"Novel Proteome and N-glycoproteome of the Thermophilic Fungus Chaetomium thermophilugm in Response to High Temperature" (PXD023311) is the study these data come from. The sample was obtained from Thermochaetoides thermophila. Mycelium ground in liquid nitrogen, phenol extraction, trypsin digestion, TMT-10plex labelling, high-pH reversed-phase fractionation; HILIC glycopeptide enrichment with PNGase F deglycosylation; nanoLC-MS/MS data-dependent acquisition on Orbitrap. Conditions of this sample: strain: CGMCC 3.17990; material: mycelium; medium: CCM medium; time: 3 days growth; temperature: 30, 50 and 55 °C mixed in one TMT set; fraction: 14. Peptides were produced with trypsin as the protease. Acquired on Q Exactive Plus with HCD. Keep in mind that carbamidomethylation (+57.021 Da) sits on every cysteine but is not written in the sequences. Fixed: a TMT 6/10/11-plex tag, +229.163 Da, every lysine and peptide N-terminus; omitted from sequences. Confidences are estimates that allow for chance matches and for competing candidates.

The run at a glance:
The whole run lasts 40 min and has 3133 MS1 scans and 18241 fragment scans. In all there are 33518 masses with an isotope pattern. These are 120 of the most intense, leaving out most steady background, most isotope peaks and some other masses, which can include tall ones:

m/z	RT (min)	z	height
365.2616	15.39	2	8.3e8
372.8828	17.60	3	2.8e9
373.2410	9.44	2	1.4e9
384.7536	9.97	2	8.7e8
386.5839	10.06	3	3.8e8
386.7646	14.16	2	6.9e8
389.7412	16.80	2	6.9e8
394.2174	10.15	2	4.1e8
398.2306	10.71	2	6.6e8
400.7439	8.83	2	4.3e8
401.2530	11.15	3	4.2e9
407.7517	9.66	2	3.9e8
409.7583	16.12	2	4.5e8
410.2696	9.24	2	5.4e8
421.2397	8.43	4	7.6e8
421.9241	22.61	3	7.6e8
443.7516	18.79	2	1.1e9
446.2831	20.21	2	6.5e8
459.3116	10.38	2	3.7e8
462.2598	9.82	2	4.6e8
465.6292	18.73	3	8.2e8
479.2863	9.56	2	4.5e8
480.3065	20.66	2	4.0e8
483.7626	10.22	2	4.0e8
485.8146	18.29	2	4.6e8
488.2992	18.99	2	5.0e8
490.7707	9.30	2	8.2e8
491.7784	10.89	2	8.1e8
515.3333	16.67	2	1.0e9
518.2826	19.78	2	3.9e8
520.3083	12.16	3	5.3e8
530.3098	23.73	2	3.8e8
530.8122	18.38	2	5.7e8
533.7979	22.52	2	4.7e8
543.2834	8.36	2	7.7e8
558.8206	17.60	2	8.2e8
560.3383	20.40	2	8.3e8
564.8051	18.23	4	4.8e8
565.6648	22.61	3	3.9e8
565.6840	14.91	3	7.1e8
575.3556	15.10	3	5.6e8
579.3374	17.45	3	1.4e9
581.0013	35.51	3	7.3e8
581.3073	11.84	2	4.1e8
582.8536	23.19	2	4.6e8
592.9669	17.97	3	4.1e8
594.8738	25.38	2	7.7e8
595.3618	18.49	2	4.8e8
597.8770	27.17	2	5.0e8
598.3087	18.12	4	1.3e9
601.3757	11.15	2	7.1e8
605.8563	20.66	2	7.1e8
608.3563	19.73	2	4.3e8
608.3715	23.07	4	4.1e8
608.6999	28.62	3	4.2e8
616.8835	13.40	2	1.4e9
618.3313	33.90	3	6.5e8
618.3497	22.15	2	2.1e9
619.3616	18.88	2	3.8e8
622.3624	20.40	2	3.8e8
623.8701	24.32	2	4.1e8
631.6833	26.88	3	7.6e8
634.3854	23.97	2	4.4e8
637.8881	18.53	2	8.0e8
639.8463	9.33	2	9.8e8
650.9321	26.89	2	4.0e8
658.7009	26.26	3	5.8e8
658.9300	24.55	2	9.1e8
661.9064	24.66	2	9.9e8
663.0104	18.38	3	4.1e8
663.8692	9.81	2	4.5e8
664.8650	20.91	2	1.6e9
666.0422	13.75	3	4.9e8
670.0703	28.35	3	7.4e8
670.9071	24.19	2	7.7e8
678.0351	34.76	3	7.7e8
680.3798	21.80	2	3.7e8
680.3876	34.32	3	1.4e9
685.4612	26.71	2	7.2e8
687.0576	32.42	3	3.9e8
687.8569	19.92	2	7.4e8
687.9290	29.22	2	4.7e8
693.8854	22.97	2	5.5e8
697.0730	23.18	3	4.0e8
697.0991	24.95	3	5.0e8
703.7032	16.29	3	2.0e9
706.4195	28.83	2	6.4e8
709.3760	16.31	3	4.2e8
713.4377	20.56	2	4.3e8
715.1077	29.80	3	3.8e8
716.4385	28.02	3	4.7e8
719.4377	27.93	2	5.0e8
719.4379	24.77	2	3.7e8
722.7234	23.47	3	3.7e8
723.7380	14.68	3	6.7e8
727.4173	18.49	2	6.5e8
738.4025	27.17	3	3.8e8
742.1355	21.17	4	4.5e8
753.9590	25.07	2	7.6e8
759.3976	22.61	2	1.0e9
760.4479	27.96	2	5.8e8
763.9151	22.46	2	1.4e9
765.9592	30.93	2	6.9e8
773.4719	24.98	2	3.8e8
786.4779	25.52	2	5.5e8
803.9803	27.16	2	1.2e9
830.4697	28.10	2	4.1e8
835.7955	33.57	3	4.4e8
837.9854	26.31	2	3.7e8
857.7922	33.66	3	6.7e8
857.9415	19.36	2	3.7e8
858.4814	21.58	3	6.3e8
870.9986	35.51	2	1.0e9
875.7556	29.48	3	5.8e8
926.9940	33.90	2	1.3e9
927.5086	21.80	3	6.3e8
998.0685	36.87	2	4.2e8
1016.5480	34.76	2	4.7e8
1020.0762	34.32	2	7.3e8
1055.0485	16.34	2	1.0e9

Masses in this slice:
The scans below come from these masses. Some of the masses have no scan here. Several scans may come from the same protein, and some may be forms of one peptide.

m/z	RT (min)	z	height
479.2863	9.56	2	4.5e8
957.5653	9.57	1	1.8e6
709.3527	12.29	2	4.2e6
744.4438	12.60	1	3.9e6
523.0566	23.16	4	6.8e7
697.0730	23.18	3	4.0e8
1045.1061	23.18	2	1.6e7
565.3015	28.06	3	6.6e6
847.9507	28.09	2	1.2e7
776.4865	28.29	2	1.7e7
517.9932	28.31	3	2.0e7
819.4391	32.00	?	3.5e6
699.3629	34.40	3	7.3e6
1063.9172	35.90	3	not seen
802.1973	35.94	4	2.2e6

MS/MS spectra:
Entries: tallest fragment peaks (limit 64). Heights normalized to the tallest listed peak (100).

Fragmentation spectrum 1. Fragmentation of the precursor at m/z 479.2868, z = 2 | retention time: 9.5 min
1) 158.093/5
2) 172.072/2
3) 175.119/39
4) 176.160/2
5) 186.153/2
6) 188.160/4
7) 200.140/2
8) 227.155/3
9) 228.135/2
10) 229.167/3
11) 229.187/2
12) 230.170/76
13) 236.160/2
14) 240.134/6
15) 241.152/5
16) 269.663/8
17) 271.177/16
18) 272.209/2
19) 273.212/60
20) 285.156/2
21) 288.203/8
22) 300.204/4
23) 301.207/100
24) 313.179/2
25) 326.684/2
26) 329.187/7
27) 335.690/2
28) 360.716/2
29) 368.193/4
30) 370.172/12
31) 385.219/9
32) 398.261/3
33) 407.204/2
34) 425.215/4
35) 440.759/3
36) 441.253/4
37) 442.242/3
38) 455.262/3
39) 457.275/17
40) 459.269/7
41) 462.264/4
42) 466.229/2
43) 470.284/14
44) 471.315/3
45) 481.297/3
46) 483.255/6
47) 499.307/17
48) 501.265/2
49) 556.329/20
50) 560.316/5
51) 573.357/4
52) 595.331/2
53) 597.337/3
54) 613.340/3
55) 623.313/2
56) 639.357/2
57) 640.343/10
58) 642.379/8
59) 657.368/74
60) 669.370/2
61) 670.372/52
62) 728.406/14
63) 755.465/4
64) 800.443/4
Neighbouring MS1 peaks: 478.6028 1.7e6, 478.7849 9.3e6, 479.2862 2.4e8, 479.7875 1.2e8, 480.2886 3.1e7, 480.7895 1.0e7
What each peak is: 175.119 -> y1, 288.203 -> y2, 459.269 -> y4, 560.316 -> y5, 657.368 -> y6, 329.187 -> y6++, 301.207 -> b1, 398.261 -> b2, 499.307 -> b3, 556.329 -> b4, 670.372 -> b5, 158.093 -> y1-NH3, 271.177 -> y2-NH3, 385.219 -> y3-NH3, 442.242 -> y4-NH3, 639.357 -> y6-H2O, 640.343 -> y6-NH3, 481.297 -> b3-H2O, 273.212 -> a1, 471.315 -> a3, 642.379 -> a5, 470.284 -> parent-H2O++, 172.072 -> int(GN), 200.140 -> int(NL-CO), 228.135 -> int(NL), 285.156 -> int(GNL), 370.172 -> int(PTGN), 483.255 -> int(PTGNL), 230.170 -> intact tag
Match: APTGNLR
Confidence: 99%
From: Carboxylic ester hydrolase (CTHT_0020750, G0S3E7, Chaetomium thermophilum)

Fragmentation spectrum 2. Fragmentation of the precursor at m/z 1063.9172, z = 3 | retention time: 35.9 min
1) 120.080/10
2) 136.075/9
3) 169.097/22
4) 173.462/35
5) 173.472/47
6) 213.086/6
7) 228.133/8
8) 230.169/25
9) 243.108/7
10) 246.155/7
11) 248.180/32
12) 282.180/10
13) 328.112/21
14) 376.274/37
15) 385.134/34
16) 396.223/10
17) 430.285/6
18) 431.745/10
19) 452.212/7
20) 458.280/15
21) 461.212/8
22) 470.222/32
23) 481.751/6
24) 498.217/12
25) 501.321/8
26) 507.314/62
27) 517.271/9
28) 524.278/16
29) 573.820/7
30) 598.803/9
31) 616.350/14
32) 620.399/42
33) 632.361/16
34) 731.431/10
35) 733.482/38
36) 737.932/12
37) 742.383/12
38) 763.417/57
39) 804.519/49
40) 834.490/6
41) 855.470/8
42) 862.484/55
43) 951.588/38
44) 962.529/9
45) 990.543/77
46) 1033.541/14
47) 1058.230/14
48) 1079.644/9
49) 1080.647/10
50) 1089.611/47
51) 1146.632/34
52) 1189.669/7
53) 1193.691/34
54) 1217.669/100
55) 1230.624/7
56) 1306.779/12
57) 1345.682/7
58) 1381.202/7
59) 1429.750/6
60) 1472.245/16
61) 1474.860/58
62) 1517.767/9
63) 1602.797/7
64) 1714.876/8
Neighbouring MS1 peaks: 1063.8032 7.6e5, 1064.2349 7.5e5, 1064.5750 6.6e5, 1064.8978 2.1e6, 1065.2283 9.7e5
What each peak is: 376.274 -> y1, 507.314 -> y2, 620.399 -> y3, 733.482 -> y4, 804.519 -> y5, 951.588 -> y6, 1079.644 -> y7, 1193.691 -> y8, 1306.779 -> y9, 1474.860 -> y11, 737.932 -> y11++, 458.280 -> b2, 616.350 -> b4, 763.417 -> b5, 862.484 -> b6, 990.543 -> b7, 1089.611 -> b8, 1146.632 -> b9, 1217.669 -> b10, 1429.750 -> b12, 1714.876 -> b15, 430.285 -> a2, 834.490 -> a6, 1189.669 -> a10, 169.097 -> int(AP), 213.086 -> int(PD), 228.133 -> int(VQ), 243.108 -> int(NQ), 282.180 -> int(LPA), 328.112 -> int(PDD), 385.134 -> int(PDDG), 396.223 -> int(PAIN), 461.212 -> int(NQFA), 498.217 -> int(PDDGL), 524.278 -> int(PAINQ), 120.080 -> Imm-F, 230.169 -> intact tag, 1080.647 -> y7 isotope
Match: LDGTFVQVGAPDDGLPAINQFALIMK at M+1
Confidence: 99%
From: alcohol dehydrogenase (NADP(+)) (CTHT_0000590, G0RYU3, Chaetomium thermophilum)

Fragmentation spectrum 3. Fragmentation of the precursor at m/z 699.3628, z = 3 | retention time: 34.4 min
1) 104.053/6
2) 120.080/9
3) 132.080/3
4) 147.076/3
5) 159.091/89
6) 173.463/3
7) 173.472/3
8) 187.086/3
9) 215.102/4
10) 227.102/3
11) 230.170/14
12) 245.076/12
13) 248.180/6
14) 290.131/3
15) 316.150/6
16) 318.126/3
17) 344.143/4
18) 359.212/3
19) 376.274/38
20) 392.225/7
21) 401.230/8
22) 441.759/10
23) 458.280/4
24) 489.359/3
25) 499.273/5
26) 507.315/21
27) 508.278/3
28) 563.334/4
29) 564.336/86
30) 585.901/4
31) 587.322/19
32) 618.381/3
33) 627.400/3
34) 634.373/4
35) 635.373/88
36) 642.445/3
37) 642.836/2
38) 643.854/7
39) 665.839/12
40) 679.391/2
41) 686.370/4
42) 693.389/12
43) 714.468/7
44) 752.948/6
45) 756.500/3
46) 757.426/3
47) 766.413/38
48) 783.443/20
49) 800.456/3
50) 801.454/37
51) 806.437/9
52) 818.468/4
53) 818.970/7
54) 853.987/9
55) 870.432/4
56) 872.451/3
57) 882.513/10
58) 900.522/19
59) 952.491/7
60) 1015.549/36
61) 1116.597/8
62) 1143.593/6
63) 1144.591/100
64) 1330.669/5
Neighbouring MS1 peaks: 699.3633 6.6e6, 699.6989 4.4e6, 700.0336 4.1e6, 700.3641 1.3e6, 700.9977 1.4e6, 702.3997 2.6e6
What each peak is: 376.274 -> y1, 507.315 -> y2, 564.336 -> y3, 635.373 -> y4, 766.413 -> y5, 952.491 -> y6, 359.212 -> b1, 458.280 -> b2, 587.322 -> b3, 801.454 -> b5, 900.522 -> b6, 1015.549 -> b7, 1144.591 -> b8, 1330.669 -> b9, 783.443 -> b5-H2O, 882.513 -> b6-H2O, 1116.597 -> a8, 215.102 -> int(VD), 245.076 -> int(DE), 290.131 -> int(WM-CO), 316.150 -> int(TVD), 318.126 -> int(WM), 344.143 -> int(VDE), 104.053 -> Imm-M, 159.091 -> Imm-W, 230.170 -> intact tag
Match: EVELTVDEWMAGMK
Confidence: 99%
From: Catechol 1,2-dioxygenase-like protein (CTHT_0043420, G0S8U2, Chaetomium thermophilum)

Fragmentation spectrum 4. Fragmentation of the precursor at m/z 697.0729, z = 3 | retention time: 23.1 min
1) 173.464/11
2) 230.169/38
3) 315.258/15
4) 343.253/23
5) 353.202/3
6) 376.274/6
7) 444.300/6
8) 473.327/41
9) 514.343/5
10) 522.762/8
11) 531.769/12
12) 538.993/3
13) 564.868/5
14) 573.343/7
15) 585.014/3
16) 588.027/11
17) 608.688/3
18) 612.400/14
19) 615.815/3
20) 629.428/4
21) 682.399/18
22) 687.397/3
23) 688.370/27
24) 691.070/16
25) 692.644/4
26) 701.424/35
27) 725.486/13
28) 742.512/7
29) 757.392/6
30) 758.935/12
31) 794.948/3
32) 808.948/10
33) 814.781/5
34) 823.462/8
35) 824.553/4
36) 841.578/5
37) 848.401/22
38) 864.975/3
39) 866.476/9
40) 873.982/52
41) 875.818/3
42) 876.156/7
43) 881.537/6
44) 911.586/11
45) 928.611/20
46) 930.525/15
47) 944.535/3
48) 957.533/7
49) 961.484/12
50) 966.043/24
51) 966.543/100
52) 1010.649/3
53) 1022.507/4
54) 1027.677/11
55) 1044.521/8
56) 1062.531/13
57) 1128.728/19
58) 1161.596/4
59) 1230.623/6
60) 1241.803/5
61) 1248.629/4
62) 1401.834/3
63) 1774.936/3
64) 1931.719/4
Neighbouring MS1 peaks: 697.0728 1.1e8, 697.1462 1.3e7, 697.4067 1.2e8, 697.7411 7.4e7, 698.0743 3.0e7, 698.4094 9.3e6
What each peak is: 376.274 -> y1, 473.327 -> y2, 629.428 -> y3, 742.512 -> y4, 841.578 -> y5, 928.611 -> y6, 1027.677 -> y7, 514.343 -> y7++, 1128.728 -> y8, 564.868 -> y8++, 1241.803 -> y9, 1401.834 -> y10, 701.424 -> y10++, 758.935 -> y11++, 823.462 -> y12++, 873.982 -> y13++, 343.253 -> b1, 444.300 -> b2, 573.343 -> b3, 688.370 -> b4, 848.401 -> b5, 961.484 -> b6, 1062.531 -> b7, 1161.596 -> b8, 1248.629 -> b9, 808.948 -> b12++, 612.400 -> y3-NH3, 725.486 -> y4-NH3, 824.553 -> y5-NH3, 911.586 -> y6-NH3, 1010.649 -> y7-NH3, 864.975 -> y13-H2O++, 1044.521 -> b7-H2O, 1230.623 -> b9-H2O, 315.258 -> a1, 691.070 -> parent-H2O+++, 230.169 -> intact tag
Match: ITEDCLTVSVIRPK
Confidence: 99%
From: Carboxylic ester hydrolase (CTHT_0020750, G0S3E7, Chaetomium thermophilum)

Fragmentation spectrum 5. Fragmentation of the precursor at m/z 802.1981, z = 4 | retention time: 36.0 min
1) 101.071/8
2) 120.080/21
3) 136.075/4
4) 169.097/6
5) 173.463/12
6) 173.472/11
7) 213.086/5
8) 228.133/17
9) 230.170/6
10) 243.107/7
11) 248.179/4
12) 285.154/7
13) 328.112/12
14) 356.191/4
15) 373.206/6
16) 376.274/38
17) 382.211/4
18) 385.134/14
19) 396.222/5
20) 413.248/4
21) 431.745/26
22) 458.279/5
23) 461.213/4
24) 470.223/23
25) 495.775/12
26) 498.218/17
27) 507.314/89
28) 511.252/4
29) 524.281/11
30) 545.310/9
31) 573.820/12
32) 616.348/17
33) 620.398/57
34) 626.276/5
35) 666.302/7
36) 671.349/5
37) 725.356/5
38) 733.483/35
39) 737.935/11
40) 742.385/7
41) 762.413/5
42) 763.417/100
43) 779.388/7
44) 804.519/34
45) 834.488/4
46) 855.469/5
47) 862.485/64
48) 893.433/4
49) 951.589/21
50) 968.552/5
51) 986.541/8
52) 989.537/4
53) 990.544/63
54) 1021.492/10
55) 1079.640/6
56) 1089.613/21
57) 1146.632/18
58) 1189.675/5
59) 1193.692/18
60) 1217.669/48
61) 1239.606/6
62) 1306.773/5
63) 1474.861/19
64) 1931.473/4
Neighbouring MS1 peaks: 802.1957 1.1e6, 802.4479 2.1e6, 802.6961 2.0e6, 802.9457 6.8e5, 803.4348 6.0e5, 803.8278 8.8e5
What each peak is: 376.274 -> y1, 507.314 -> y2, 620.398 -> y3, 733.483 -> y4, 804.519 -> y5, 951.589 -> y6, 1079.640 -> y7, 1193.692 -> y8, 1306.773 -> y9, 1474.861 -> y11, 737.935 -> y11++, 458.279 -> b2, 616.348 -> b4, 763.417 -> b5, 862.485 -> b6, 990.544 -> b7, 1089.613 -> b8, 1146.632 -> b9, 1217.669 -> b10, 834.488 -> a6, 1189.675 -> a10, 169.097 -> int(PA), 228.133 -> int(VQ), 243.107 -> int(NQ), 285.154 -> int(QVG), 356.191 -> int(INQ), 396.222 -> int(PAIN), 461.213 -> int(NQFA), 524.281 -> int(PAINQ), 671.349 -> int(PAINQF), 101.071 -> Imm-Q, 120.080 -> Imm-F, 230.170 -> intact tag
Match: LDGTFVQVGAP[+15.9949]DDGLPAINQFALIMK at M+1
Confidence: 90%
From: alcohol dehydrogenase (NADP(+)) (CTHT_0000590, G0RYU3, Chaetomium thermophilum)

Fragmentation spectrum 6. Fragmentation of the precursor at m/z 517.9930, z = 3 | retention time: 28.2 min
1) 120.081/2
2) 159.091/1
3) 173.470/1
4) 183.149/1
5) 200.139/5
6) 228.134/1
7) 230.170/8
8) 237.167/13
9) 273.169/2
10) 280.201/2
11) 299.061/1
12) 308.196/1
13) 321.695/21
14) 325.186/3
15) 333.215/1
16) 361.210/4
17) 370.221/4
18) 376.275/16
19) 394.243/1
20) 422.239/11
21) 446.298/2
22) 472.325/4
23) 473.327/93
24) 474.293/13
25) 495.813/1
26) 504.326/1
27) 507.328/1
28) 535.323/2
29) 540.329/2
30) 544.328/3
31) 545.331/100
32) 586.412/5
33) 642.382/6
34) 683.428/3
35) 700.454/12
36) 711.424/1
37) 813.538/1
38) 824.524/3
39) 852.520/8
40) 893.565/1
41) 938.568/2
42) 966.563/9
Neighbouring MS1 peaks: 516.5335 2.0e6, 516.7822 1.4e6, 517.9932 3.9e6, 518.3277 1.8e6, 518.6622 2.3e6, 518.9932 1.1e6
What each peak is: 376.275 -> y1, 473.327 -> y2, 237.167 -> y2++, 586.412 -> y3, 700.454 -> y4, 813.538 -> y5, 504.326 -> y7++, 361.210 -> b1, 474.293 -> b2, 545.331 -> b3, 642.382 -> b4, 852.520 -> b6, 966.563 -> b7, 683.428 -> y4-NH3, 893.565 -> y6-NH3, 495.813 -> y7-NH3++, 333.215 -> a1, 446.298 -> a2, 824.524 -> a6, 938.568 -> a7, 200.139 -> int(IN-CO), 228.134 -> int(IN), 308.196 -> int(PPI), 325.186 -> int(PIN), 422.239 -> int(PPIN), 535.323 -> int(PPINL), 230.170 -> intact tag
Match: MLAPPINLPK
Confidence: 99%
From: 3-hydroxyanthranilate 3,4-dioxygenase (BNA1, G0SCC1, Chaetomium thermophilum)

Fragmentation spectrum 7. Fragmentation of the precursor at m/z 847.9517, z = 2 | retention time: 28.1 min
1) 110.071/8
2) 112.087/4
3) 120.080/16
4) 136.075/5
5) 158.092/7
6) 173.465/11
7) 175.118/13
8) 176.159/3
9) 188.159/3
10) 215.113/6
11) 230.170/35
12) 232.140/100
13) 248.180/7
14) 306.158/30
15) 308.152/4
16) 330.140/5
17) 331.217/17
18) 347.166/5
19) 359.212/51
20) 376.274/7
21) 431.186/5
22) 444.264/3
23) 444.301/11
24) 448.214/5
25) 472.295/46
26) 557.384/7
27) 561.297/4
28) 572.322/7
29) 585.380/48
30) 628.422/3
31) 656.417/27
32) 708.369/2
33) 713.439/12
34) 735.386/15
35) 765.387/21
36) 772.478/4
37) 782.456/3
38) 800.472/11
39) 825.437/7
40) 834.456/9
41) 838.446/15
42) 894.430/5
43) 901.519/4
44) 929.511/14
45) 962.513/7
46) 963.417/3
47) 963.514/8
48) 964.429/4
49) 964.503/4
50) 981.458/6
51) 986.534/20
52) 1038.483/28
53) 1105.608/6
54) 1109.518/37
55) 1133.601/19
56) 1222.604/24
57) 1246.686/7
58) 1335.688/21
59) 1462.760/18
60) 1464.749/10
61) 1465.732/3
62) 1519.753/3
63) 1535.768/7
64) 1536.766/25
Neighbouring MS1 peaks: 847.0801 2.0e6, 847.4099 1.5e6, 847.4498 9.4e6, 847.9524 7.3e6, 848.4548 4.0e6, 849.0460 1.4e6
What each peak is: 175.118 -> y1, 232.140 -> y2, 347.166 -> y3, 448.214 -> y4, 561.297 -> y5, 708.369 -> y6, 765.387 -> y7, 894.430 -> y8, 981.458 -> y9, 1038.483 -> y10, 1109.518 -> y11, 1222.604 -> y12, 1335.688 -> y13, 359.212 -> b1, 472.295 -> b2, 585.380 -> b3, 656.417 -> b4, 713.439 -> b5, 800.472 -> b6, 929.511 -> b7, 986.534 -> b8, 1133.601 -> b9, 1246.686 -> b10, 1462.760 -> b12, 158.092 -> y1-NH3, 215.113 -> y2-NH3, 330.140 -> y3-NH3, 431.186 -> y4-NH3, 964.429 -> y9-NH3, 782.456 -> b6-H2O, 331.217 -> a1, 444.301 -> a2, 557.384 -> a3, 628.422 -> a4, 772.478 -> a6, 901.519 -> a7, 1105.608 -> a9, 838.446 -> parent-H2O++, 112.087 -> Imm-R-NH3, 120.080 -> Imm-F, 230.170 -> intact tag
Match: ELLAGSEGFLTDGR at M+1
Confidence: 99%
From: Thioesterase-like protein (CTHT_0068520, G0SH33, Chaetomium thermophilum)

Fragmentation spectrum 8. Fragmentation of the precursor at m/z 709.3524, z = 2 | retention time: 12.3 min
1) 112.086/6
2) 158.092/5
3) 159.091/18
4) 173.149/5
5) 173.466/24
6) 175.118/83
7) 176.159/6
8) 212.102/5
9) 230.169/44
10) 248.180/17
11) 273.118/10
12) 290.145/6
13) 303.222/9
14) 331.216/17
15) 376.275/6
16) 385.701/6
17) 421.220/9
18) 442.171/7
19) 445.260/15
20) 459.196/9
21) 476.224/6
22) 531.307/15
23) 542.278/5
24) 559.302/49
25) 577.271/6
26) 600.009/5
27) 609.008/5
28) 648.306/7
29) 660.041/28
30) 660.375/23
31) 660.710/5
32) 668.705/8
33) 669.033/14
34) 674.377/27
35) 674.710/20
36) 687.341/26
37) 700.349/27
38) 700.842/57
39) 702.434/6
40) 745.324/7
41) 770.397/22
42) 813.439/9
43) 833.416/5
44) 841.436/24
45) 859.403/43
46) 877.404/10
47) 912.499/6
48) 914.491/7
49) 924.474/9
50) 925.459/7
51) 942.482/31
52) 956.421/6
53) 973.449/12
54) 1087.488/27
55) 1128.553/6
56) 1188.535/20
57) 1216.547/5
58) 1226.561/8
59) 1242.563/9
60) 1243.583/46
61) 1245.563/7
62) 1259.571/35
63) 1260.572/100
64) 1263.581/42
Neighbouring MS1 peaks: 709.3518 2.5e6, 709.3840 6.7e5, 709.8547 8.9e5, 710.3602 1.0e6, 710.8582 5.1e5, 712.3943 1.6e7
What each peak is: 175.118 -> y1, 290.145 -> y2, 476.224 -> y3, 577.271 -> y4, 648.306 -> y5, 859.403 -> y7, 973.449 -> y8, 1087.488 -> y9, 331.216 -> b1, 445.260 -> b2, 559.302 -> b3, 770.397 -> b5, 841.436 -> b6, 942.482 -> b7, 1128.553 -> b8, 1243.583 -> b9, 158.092 -> y1-NH3, 273.118 -> y2-NH3, 459.196 -> y3-NH3, 745.324 -> y6-NH3, 956.421 -> y8-NH3, 542.278 -> b3-NH3, 924.474 -> b7-H2O, 925.459 -> b7-NH3, 1226.561 -> b9-NH3, 303.222 -> a1, 531.307 -> a3, 813.439 -> a6, 914.491 -> a7, 700.349 -> parent-H2O++, 700.842 -> parent-NH3++, 212.102 -> int(NP), 112.086 -> Imm-R-NH3, 159.091 -> Imm-W, 230.169 -> intact tag
Match: TNNPNATWDR
Confidence: 99%
From: HIT-type domain-containing protein (CTHT_0002150, G0RZ93, Chaetomium thermophilum)

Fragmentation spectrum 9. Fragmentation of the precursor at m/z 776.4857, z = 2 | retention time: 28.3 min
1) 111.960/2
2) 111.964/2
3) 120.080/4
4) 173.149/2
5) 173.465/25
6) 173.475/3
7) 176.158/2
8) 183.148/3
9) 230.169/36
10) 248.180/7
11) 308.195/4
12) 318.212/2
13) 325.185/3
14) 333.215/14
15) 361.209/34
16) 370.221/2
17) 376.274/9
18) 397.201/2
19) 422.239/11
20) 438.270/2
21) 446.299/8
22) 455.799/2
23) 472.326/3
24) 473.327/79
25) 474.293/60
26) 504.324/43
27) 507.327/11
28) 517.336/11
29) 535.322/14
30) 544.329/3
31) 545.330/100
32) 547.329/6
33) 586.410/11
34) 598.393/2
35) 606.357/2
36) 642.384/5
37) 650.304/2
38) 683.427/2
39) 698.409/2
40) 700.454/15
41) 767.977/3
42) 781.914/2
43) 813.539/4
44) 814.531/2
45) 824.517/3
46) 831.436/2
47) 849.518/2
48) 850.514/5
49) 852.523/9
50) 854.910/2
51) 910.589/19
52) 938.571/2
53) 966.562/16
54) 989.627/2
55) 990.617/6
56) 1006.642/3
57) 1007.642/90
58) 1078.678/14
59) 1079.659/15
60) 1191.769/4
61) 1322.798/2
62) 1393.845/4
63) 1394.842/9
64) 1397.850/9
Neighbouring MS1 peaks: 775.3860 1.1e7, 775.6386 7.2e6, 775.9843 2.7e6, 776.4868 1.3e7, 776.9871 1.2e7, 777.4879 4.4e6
The same neutral mass as scan 6, at another charge and at about the same time. The peaks in common include scan 6's b6, b7, y1, y2, y3, y4, y5 and y7++.
What each peak is: 376.274 -> y1, 473.327 -> y2, 586.410 -> y3, 700.454 -> y4, 813.539 -> y5, 910.589 -> y6, 455.799 -> y6++, 1007.642 -> y7, 504.324 -> y7++, 1078.678 -> y8, 1191.769 -> y9, 361.209 -> b1, 474.293 -> b2, 545.330 -> b3, 642.384 -> b4, 852.523 -> b6, 966.562 -> b7, 683.427 -> y4-NH3, 990.617 -> y7-NH3, 333.215 -> a1, 446.299 -> a2, 517.336 -> a3, 938.571 -> a7, 767.977 -> parent-NH3++, 308.195 -> int(PPI), 325.185 -> int(PIN), 422.239 -> int(PPIN), 438.270 -> int(PINL), 535.322 -> int(PPINL), 230.169 -> intact tag
Match: MLAPPINLPK
Confidence: 99%
From: 3-hydroxyanthranilate 3,4-dioxygenase (BNA1, G0SCC1, Chaetomium thermophilum)

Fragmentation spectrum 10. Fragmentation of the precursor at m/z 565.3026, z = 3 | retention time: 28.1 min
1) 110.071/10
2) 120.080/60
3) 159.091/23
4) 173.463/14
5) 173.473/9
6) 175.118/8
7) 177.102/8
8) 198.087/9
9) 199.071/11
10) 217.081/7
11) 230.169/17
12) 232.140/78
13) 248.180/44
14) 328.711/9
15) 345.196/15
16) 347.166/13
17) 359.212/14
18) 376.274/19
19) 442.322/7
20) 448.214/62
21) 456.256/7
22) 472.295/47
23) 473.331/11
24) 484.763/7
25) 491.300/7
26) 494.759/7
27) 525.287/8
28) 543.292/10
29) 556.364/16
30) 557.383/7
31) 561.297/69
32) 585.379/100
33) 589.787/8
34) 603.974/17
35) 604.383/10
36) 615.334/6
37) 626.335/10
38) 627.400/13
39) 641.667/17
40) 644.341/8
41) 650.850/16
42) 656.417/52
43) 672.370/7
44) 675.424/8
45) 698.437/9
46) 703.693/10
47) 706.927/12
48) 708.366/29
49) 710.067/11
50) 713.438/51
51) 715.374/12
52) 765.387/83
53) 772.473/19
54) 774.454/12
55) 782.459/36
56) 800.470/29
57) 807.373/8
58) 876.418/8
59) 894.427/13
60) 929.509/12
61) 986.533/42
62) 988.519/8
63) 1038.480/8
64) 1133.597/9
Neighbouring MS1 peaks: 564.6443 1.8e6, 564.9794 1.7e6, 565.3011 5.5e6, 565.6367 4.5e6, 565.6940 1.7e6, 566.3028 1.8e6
What each peak is: 175.118 -> y1, 232.140 -> y2, 347.166 -> y3, 448.214 -> y4, 561.297 -> y5, 708.366 -> y6, 765.387 -> y7, 894.427 -> y8, 1038.480 -> y10, 359.212 -> b1, 472.295 -> b2, 585.379 -> b3, 656.417 -> b4, 713.438 -> b5, 800.470 -> b6, 929.509 -> b7, 986.533 -> b8, 1133.597 -> b9, 543.292 -> y5-H2O, 876.418 -> y8-H2O, 782.459 -> b6-H2O, 557.383 -> a3, 772.473 -> a6, 199.071 -> int(SE-H2O), 217.081 -> int(SE), 120.080 -> Imm-F, 230.169 -> intact tag
Match: ELLAGSEGFLTDGR
Confidence: 99%
From: Thioesterase-like protein (CTHT_0068520, G0SH33, Chaetomium thermophilum)

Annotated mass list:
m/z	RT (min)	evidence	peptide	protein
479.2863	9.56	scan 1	APTGNLR	Carboxylic ester hydrolase (G0S3E7)
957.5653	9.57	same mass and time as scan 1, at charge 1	APTGNLR	Carboxylic ester hydrolase (G0S3E7)
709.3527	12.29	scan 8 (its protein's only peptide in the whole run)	TNNPNATWDR	HIT-type domain-containing protein (G0RZ93) (rests on one peptide)
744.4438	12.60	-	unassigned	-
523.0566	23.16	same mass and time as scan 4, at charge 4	ITEDCLTVSVIRPK	Carboxylic ester hydrolase (G0S3E7)
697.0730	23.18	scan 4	ITEDCLTVSVIRPK	Carboxylic ester hydrolase (G0S3E7)
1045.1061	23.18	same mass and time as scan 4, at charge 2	ITEDCLTVSVIRPK	Carboxylic ester hydrolase (G0S3E7)
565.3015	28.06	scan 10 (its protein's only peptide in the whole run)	ELLAGSEGFLTDGR	Thioesterase-like protein (G0SH33) (rests on one peptide)
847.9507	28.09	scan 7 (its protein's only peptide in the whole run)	ELLAGSEGFLTDGR at M+1	Thioesterase-like protein (G0SH33) (rests on one peptide)
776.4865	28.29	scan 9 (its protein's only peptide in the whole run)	MLAPPINLPK	BNA1 (rests on one peptide)
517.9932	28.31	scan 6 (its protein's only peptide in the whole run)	MLAPPINLPK	BNA1 (rests on one peptide)
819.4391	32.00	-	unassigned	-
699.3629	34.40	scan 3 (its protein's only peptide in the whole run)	EVELTVDEWMAGMK	Catechol 1,2-dioxygenase-like protein (G0S8U2) (rests on one peptide)
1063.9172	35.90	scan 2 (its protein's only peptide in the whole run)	LDGTFVQVGAPDDGLPAINQFALIMK at M+1	alcohol dehydrogenase (NADP(+)) (G0RYU3) (rests on one peptide)
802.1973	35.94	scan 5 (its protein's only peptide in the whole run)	LDGTFVQVGAP[+15.9949]DDGLPAINQFALIMK at M+1	alcohol dehydrogenase (NADP(+)) (G0RYU3) (rests on one peptide)

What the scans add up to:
- Scans 1 and 4: 2 peptides of Carboxylic ester hydrolase (CTHT_0020750, G0S3E7, Chaetomium thermophilum). These scans cover residues 62-68 and 123-136 of its 576 residues.